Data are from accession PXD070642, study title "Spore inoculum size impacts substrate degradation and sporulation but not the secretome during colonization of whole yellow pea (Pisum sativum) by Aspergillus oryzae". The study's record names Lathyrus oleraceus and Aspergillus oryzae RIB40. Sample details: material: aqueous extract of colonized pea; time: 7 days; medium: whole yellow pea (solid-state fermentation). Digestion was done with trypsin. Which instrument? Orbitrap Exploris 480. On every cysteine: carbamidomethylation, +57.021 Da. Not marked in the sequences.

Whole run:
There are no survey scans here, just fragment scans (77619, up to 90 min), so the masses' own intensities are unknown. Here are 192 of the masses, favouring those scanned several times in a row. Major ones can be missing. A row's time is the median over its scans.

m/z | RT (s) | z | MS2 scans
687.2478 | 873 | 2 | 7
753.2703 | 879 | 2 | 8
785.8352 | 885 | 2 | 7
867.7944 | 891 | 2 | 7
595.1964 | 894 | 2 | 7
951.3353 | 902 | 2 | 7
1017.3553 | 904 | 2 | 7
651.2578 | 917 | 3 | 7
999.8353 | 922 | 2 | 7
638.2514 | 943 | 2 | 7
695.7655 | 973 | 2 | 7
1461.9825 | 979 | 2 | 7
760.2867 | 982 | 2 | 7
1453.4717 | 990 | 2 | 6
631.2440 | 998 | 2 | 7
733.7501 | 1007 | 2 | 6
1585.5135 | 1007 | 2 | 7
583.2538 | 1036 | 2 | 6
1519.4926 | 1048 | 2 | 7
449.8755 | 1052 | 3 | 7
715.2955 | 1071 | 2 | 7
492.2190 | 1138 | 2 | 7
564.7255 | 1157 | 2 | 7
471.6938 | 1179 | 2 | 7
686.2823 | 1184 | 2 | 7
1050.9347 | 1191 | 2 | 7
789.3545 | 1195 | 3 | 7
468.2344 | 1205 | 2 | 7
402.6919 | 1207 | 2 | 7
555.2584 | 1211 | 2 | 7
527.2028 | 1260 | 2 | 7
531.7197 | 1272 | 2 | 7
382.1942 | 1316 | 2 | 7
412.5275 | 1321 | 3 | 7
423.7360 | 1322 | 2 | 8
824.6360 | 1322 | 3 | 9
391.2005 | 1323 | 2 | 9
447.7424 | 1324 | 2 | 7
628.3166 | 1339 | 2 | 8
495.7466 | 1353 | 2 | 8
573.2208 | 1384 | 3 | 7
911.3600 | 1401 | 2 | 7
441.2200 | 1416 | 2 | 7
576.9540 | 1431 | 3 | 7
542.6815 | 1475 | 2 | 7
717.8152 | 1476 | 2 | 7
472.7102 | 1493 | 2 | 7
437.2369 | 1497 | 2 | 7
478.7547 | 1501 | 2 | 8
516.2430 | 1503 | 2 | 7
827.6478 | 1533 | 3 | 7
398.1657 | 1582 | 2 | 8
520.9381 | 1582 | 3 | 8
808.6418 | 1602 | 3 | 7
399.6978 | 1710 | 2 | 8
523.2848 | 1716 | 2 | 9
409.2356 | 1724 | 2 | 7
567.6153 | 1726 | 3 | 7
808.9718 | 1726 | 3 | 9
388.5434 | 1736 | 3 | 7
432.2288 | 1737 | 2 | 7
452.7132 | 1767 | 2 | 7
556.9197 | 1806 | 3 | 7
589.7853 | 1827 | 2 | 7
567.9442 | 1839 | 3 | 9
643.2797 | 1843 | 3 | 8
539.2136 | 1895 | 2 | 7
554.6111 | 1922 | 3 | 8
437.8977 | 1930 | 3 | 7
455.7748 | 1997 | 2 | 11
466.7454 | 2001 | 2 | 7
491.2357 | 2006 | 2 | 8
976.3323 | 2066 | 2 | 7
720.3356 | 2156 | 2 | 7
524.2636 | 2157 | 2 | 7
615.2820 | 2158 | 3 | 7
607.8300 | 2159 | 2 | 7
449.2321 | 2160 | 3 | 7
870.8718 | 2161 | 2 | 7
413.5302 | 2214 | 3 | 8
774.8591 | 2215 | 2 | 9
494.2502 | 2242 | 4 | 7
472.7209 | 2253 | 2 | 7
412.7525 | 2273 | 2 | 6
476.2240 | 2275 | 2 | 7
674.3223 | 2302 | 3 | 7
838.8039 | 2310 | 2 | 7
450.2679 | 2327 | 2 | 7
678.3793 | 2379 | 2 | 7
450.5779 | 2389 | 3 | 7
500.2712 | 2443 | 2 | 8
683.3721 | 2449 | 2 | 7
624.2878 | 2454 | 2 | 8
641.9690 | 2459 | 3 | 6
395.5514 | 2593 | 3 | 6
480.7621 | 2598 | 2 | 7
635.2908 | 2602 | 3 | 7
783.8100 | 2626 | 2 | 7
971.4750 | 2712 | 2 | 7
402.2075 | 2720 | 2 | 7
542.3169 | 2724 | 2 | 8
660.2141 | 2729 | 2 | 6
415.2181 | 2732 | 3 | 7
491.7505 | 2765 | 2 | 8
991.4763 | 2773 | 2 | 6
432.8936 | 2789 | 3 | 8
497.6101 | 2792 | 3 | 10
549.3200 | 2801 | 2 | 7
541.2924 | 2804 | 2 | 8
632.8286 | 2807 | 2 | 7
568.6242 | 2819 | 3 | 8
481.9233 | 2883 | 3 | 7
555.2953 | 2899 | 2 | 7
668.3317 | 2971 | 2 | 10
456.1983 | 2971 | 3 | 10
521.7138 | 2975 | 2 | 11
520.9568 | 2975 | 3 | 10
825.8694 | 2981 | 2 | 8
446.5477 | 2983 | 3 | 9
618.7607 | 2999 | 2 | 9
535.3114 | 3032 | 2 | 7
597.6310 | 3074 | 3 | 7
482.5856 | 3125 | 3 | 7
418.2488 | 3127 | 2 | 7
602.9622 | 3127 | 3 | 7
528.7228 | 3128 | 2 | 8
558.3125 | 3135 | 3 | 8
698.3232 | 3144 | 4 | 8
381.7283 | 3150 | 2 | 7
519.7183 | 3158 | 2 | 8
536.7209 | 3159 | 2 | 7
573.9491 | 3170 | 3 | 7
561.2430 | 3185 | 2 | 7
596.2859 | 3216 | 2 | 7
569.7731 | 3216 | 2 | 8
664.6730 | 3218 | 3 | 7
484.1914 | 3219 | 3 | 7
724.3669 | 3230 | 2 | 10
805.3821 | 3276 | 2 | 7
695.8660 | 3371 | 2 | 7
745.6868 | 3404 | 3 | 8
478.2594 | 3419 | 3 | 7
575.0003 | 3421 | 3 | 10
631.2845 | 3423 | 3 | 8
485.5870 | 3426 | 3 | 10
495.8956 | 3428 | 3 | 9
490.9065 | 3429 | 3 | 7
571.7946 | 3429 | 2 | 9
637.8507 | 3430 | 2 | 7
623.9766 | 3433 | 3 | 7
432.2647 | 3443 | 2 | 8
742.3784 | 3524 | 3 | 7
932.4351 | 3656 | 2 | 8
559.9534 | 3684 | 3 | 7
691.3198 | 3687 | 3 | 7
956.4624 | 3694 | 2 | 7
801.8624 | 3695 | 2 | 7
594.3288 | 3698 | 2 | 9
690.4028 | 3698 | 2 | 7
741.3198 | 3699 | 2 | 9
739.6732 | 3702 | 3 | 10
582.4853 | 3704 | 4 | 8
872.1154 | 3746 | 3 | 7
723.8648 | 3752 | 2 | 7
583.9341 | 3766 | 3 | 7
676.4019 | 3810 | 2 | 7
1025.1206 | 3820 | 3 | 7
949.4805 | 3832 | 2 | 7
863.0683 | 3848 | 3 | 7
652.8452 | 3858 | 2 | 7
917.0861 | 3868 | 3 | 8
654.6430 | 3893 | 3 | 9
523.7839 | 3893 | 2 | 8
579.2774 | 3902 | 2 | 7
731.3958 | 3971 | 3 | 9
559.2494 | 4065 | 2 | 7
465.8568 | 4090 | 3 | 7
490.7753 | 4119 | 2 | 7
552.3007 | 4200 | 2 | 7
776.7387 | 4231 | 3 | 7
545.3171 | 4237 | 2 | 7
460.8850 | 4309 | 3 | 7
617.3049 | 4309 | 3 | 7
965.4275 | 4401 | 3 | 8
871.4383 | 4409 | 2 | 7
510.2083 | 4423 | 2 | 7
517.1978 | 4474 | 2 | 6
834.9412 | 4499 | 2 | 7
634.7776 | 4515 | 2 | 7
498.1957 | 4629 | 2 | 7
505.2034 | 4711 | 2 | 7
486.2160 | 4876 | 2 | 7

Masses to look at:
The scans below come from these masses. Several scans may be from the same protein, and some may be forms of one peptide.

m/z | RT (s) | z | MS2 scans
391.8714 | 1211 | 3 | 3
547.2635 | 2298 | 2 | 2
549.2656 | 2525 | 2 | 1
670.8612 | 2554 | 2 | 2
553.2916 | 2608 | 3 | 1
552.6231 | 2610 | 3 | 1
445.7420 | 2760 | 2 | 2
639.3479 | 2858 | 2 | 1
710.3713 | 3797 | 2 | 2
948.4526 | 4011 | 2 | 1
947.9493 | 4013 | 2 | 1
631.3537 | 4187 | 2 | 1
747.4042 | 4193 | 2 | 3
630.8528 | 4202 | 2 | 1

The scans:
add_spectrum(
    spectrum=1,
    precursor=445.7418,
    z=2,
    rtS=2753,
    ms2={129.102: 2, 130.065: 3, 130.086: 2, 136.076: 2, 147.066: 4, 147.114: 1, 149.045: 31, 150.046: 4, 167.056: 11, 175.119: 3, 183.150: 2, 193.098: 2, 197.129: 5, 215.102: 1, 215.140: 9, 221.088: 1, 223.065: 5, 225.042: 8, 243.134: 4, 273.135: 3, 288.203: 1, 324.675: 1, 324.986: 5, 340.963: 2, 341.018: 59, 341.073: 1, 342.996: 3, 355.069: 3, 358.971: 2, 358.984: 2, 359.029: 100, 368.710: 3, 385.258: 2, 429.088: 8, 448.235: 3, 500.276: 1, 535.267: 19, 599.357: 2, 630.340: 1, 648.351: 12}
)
Fragment matches:
- y1 +R, 175.119
- y2 +L, 288.203
- y3 +C, 448.235
- y4 +S, 535.267
- y5 +L, 648.351
- b2 +EL, 243.134
- y5-H2O, 630.340
- a2, 215.140
Proposed peptides: {"ELLSCLR": "very likely"}

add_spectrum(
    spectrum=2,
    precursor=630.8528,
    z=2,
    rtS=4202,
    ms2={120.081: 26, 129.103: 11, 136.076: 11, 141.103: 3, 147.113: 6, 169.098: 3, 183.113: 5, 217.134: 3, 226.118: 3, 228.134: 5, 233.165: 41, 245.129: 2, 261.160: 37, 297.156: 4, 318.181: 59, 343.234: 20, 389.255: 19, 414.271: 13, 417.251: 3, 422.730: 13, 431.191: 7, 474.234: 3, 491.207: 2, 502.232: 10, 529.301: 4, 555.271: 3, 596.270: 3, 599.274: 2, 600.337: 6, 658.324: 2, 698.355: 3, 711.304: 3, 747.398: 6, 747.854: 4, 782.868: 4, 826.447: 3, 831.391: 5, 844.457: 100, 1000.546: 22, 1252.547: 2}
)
Fragment matches:
- y1 +K, 147.113
- y3 +PV, 343.234
- y4 +A, 414.271
- y5 +D, 529.301
- y6 +A, 600.337
- y7 +F, 747.398
- y8 +P, 844.457
- y8++, 422.730
- y10 +GV, 1000.546
- b2 +FL, 261.160
- b3 +G, 318.181
- b4 +V, 417.251
- y1-H2O, 129.103
- y8-H2O, 826.447
- a2, 233.165
- a4, 389.255
- internal AP-CO, 141.103
- internal AP, 169.098
- internal PF-CO, 217.134
- internal PF, 245.129
- internal PFAD, 431.191
- internal PFADA, 502.232
- imm(F), 120.081
Proposed peptides: {"FLGVPFADAPVK": "near certain"}

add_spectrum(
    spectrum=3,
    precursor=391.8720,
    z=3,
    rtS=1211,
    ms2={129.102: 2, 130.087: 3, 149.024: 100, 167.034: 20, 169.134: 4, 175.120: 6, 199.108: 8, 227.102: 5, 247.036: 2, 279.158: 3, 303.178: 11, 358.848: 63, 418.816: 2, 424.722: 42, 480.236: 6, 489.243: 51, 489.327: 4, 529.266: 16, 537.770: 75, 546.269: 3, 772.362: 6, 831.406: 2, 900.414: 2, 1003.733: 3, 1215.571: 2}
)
Fragment matches:
- y1 +R, 175.120
- y2 +Q, 303.178
- y4 +PE, 529.266
- y6++ +YR, 424.722
- y8++ +PE, 537.770
- y8+++, 358.848
- b4, 489.243
- y6-NH3, 831.406
- y7-H2O++, 480.236
- a2, 169.134
- internal PE-CO, 199.108
- internal PE, 227.102
- internal PEYR, 546.269
- internal PEYRPE, 772.362
Proposed peptides: {"VPEYRPEQR": "near certain"}

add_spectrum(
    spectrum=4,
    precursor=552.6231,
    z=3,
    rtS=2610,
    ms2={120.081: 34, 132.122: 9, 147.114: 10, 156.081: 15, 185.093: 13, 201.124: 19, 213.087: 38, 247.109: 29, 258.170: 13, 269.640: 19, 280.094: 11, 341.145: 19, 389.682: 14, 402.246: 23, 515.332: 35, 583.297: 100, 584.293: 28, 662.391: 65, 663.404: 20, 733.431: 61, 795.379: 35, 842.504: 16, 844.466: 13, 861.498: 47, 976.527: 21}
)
Fragment matches:
- y3 +QVR, 402.246
- y4 +L, 515.332
- y4++, 258.170
- y6 +AF, 733.431
- y7 +Q, 861.498
- y8 +D, 976.527
- b5, 583.297
- b7 +PD, 795.379
- y7-NH3, 844.466
- b7-NH3++, 389.682
- internal PD-CO, 185.093
- internal PD, 213.087
- internal PDQ, 341.145
- imm(F), 120.081
Proposed peptides: {"TRNPNPDQAFLQVR": "near certain"}

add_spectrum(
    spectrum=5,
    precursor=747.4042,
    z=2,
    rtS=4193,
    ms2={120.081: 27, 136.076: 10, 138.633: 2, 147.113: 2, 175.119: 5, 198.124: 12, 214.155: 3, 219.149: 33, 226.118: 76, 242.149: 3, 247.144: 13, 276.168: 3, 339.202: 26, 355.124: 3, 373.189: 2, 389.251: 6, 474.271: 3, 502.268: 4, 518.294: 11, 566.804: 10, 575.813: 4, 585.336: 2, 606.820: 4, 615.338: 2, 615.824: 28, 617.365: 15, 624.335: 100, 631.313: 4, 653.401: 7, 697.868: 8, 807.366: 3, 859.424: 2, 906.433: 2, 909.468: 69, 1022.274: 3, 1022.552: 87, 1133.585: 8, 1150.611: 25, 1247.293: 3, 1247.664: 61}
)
Fragment matches:
- y1 +R, 175.119
- y2 +T, 276.168
- y3 +L, 389.251
- y4 +E, 518.294
- y5 +V, 617.365
- y7 +YE, 909.468
- y8 +L, 1022.552
- y9 +Q, 1150.611
- y9++, 575.813
- y10 +P, 1247.664
- y10++, 624.335
- y11++ +F, 697.868
- b2 +VF, 247.144
- b5 +PQL, 585.336
- y9-NH3, 1133.585
- y9-H2O++, 566.804
- y10-NH3++, 615.824
- a2, 219.149
- internal PQ-CO, 198.124
- internal QL-CO, 214.155
- internal PQ, 226.118
- internal QL, 242.149
- internal PQL, 339.202
- internal FPQ, 373.189
- internal PQLY, 502.268
- internal PQLYE, 631.313
- imm(F), 120.081
- imm(Y), 136.076
Proposed peptides: {"VFPQLYEVELTR": "near certain"}

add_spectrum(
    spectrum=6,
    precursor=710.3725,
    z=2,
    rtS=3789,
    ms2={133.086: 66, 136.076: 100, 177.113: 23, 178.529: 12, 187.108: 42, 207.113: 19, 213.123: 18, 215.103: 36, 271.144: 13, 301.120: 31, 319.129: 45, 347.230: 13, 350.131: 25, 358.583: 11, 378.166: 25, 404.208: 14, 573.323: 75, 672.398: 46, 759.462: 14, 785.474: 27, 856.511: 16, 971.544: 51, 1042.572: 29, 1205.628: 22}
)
Fragment matches:
- y3 +LSK, 347.230
- y5 +PE, 573.323
- y6 +V, 672.398
- y7 +I, 785.474
- y8 +A, 856.511
- y9 +D, 971.544
- y10 +A, 1042.572
- y11 +Y, 1205.628
- b2 +DV, 215.103
- b3 +Y, 378.166
- a2, 187.108
- internal YAD, 350.131
- imm(Y), 136.076
Proposed peptides: {"DVYADAIVPELSK": "near certain"}

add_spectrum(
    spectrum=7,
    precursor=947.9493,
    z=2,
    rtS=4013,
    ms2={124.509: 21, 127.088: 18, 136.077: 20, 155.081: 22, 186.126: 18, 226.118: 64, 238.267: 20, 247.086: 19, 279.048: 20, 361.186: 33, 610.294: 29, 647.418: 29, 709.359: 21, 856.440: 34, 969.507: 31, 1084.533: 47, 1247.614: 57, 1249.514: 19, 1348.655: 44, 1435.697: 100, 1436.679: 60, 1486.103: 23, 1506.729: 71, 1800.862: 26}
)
Fragment matches:
- y5, 610.294
- y6 +V, 709.359
- y7 +F, 856.440
- y8 +I, 969.507
- y9 +D, 1084.533
- y10 +Y, 1247.614
- y11 +T, 1348.655
- y12 +S, 1435.697
- y13 +A, 1506.729
- b2 +GP, 155.081
- b3 +A, 226.118
- a2, 127.088
- imm(Y), 136.077
Proposed peptides: {"GPAYASTYDIFVTNGYR": "near certain"}

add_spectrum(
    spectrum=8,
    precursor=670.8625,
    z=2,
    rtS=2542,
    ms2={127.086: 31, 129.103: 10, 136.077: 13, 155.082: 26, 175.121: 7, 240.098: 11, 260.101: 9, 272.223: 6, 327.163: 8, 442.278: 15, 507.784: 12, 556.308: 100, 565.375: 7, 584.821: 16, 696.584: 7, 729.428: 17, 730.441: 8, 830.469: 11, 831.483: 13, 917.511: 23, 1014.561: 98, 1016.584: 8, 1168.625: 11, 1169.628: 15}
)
Fragment matches:
- y1 +R, 175.121
- y4 +GPL, 442.278
- y7 +SSL, 729.428
- y8 +T, 830.469
- y9 +S, 917.511
- y10 +P, 1014.561
- y10++, 507.784
- y11++ +P, 556.308
- y12 +G, 1168.625
- y12++, 584.821
- b4, 327.163
- b2-H2O, 155.082
- y12 13C, 1169.628
Proposed peptides: {"ATGPPSTSSLGPLR": "near certain"}

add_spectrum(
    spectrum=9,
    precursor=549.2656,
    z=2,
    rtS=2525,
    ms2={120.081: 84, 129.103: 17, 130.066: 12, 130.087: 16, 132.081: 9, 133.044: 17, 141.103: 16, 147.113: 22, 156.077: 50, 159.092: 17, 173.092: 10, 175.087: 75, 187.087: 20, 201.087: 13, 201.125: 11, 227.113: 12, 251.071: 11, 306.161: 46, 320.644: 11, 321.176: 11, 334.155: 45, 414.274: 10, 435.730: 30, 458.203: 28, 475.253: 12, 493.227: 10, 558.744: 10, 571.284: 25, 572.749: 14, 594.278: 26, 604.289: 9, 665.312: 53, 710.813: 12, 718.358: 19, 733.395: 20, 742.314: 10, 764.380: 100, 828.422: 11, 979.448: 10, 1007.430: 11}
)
Fragment matches:
- y1 +K, 147.113
- y3 +SS, 321.176
- y5 +GD, 493.227
- y6 +T, 594.278
- y7 +A, 665.312
- y8 +V, 764.380
- b2 +FW, 334.155
- y1-H2O, 129.103
- y1-NH3, 130.087
- a2, 306.161
- internal AT, 173.092
- imm(F), 120.081
- imm(W), 159.092
Proposed peptides: {"FWVATGDSSK": "near certain"}

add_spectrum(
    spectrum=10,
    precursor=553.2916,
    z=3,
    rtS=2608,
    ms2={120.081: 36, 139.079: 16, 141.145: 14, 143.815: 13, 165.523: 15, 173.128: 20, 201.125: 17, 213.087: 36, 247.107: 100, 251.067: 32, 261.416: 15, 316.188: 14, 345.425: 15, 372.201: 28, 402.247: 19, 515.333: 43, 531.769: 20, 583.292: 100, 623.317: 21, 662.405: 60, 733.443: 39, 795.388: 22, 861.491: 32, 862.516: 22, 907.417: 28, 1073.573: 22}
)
Fragment matches:
- y3 +QVR, 402.247
- y4 +L, 515.333
- y5 +F, 662.405
- y6 +A, 733.443
- y7 +Q, 861.491
- y9 +PD, 1073.573
- b3 +TRN, 372.201
- b5 +PN, 583.292
- b7 +PD, 795.388
- internal PD, 213.087
- imm(F), 120.081
Proposed peptides: {"TRNPNPDQAFLQVR at M+2": "near certain"}

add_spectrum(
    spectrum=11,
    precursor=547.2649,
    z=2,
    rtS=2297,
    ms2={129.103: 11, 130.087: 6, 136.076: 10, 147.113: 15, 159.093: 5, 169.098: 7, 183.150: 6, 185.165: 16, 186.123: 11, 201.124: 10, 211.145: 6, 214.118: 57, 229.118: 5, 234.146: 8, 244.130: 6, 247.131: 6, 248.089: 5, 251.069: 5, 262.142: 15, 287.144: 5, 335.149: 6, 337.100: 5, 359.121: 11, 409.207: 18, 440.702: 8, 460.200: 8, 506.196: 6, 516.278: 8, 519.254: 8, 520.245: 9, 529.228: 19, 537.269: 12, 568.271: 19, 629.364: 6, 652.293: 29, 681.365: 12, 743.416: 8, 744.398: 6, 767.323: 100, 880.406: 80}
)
Fragment matches:
- y1 +K, 147.113
- y2 +D, 262.142
- y3 +F, 409.207
- y4 +Q, 537.269
- y5 +D, 652.293
- y6 +D, 767.323
- y7 +I, 880.406
- y7++, 440.702
- b3 +GGV, 214.118
- y1-H2O, 129.103
- y1-NH3, 130.087
- y2-H2O, 244.130
- y4-H2O, 519.254
- y4-NH3, 520.245
- a3, 186.123
- internal ID-CO, 201.124
- internal ID, 229.118
- internal DDQ, 359.121
Proposed peptides: {"GGVIDDQFDK": "very likely"}

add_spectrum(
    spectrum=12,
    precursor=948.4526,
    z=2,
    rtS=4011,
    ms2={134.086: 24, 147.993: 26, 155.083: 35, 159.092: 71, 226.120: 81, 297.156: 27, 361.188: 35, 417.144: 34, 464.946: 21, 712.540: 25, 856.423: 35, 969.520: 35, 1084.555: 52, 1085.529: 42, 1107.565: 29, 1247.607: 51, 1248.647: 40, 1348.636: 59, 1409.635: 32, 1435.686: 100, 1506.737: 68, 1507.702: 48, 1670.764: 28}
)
Fragment matches:
- y7, 856.423
- y8 +I, 969.520
- y9 +D, 1084.555
- y10 +Y, 1247.607
- y11 +T, 1348.636
- y12 +S, 1435.686
- y13 +A, 1506.737
- b2 +GP, 155.083
- b3 +A, 226.120
Proposed peptides: {"GPAYASTYDIFVTNGYR at M+1": "near certain"}

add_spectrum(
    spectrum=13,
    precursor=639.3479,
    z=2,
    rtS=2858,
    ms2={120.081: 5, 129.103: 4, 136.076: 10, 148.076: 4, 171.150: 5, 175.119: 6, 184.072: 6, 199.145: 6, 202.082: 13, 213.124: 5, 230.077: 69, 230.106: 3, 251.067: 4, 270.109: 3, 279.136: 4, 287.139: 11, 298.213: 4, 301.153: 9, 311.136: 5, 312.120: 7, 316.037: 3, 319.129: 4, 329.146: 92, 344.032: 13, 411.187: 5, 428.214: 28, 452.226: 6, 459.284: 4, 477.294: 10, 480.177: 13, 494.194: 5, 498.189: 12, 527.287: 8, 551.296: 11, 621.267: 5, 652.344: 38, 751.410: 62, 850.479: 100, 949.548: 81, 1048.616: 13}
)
Fragment matches:
- y1 +R, 175.119
- y3 +NY, 452.226
- y4 +V, 551.296
- y5 +T, 652.344
- y6 +V, 751.410
- y7 +V, 850.479
- y8 +V, 949.548
- y9 +V, 1048.616
- b2 +ND, 230.077
- b3 +V, 329.146
- b4 +V, 428.214
- b5 +V, 527.287
- b3-H2O, 311.136
- b3-NH3, 312.120
- b4-NH3, 411.187
- a2, 202.082
- a3, 301.153
- internal VV-CO, 171.150
- internal VV, 199.145
- internal VVV, 298.213
- imm(Y), 136.076
Proposed peptides: {"NDVVVVTVNYR": "near certain"}

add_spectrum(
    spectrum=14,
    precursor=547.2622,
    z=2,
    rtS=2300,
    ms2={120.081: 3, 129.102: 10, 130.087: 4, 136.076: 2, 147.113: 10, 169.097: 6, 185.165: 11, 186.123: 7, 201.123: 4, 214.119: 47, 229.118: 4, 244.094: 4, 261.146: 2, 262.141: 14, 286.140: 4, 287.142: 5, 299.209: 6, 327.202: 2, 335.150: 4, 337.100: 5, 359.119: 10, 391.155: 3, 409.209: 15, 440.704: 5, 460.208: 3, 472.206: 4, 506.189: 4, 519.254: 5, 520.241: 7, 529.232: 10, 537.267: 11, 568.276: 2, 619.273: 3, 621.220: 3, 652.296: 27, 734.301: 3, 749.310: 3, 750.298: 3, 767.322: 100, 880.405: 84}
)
The same precursor as scan 11 and at about the same time. Shared peaks include that scan's y1, y2, y3, y4, y5, y6, y7 and y7++.
Fragment matches:
- y1 +K, 147.113
- y2 +D, 262.141
- y3 +F, 409.209
- y4 +Q, 537.267
- y5 +D, 652.296
- y6 +D, 767.322
- y7 +I, 880.405
- y7++, 440.704
- b3 +GGV, 214.119
- b4 +I, 327.202
- y1-H2O, 129.102
- y1-NH3, 130.087
- y4-H2O, 519.254
- y4-NH3, 520.241
- y6-H2O, 749.310
- y6-NH3, 750.298
- a3, 186.123
- a4, 299.209
- internal ID-CO, 201.123
- internal ID, 229.118
- internal DQ, 244.094
- internal DDQ, 359.119
- internal IDDQ, 472.206
- internal DDQF, 506.189
- imm(F), 120.081
Proposed peptides: {"GGVIDDQFDK": "near certain"}

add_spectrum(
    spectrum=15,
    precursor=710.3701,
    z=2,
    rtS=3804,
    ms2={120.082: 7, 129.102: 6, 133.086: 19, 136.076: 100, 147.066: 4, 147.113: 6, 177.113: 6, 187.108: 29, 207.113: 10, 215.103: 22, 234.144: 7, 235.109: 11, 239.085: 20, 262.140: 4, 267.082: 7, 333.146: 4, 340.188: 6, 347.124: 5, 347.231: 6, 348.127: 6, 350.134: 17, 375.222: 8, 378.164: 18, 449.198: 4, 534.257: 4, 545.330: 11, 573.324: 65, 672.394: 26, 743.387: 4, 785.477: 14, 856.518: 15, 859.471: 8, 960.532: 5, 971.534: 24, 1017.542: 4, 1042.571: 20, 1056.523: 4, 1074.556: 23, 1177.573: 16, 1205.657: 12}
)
The same precursor as scan 6 and at about the same time. Shared peaks include that scan's b3, y3, y5, y6, y7, y8, y9 and y10.
Fragment matches:
- y1 +K, 147.113
- y2 +S, 234.144
- y3 +L, 347.231
- y5 +PE, 573.324
- y6 +V, 672.394
- y7 +I, 785.477
- y8 +A, 856.518
- y9 +D, 971.534
- y10 +A, 1042.571
- y11 +Y, 1205.657
- b2 +DV, 215.103
- b3 +Y, 378.164
- b4 +A, 449.198
- y1-H2O, 129.102
- a2, 187.108
- internal YA-CO, 207.113
- internal YA, 235.109
- internal PEL, 340.188
- internal YAD, 350.134
- imm(Y), 136.076
Proposed peptides: {"DVYADAIVPELSK": "near certain"}

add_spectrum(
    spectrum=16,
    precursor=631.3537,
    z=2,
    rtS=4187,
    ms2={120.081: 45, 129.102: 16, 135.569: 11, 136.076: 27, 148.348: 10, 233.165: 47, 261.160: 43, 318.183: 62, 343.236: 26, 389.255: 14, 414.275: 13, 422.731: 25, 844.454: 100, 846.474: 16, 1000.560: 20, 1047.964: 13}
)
Fragment matches:
- y3 +PVK, 343.236
- y4 +A, 414.275
- y8, 844.454
- y8++, 422.731
- y10 +GV, 1000.560
- b2 +FL, 261.160
- b3 +G, 318.183
- y1-H2O, 129.102
- a2, 233.165
- imm(F), 120.081
Proposed peptides: {"FLGVPFADAPVK at M+1": "very likely"}

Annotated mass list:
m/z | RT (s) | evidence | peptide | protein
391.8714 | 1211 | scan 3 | VPEYRPEQR | DNA, SC038 (Q2U2A4)
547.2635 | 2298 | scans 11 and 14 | GGVIDDQFDK | DNA, SC038 (Q2U2A4)
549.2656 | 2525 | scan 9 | FWVATGDSSK | DNA, SC038 (Q2U2A4)
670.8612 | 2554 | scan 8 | ATGPPSTSSLGPLR | DNA, SC038 (Q2U2A4)
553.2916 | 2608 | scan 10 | TRNPNPDQAFLQVR at M+2 | DNA, SC038 (Q2U2A4)
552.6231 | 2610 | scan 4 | TRNPNPDQAFLQVR | DNA, SC038 (Q2U2A4)
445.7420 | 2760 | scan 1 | ELLSCLR | DNA, SC038 (Q2U2A4)
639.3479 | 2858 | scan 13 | NDVVVVTVNYR | DNA, SC038 (Q2U2A4)
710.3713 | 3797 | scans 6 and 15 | DVYADAIVPELSK | DNA, SC038 (Q2U2A4)
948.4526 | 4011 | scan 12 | GPAYASTYDIFVTNGYR at M+1 | DNA, SC038 (Q2U2A4)
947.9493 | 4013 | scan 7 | GPAYASTYDIFVTNGYR | DNA, SC038 (Q2U2A4)
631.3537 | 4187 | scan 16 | FLGVPFADAPVK at M+1 | DNA, SC038 (Q2U2A4)
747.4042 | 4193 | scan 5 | VFPQLYEVELTR | DNA, SC038 (Q2U2A4)
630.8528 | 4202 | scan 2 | FLGVPFADAPVK | DNA, SC038 (Q2U2A4)

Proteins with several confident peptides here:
- Scans 1, 2, 3, 4, 5, 6, 7, 8, 9, 10, 11, 12, 13, 14, 15 and 16: 11 peptides of DNA, SC038 (AO090038000540, Q2U2A4). These scans cover residues 22-35, 107-116, 181-192, 287-297, 383-395, 407-413, 463-472, 572-583 and 650-689 of its 727 residues.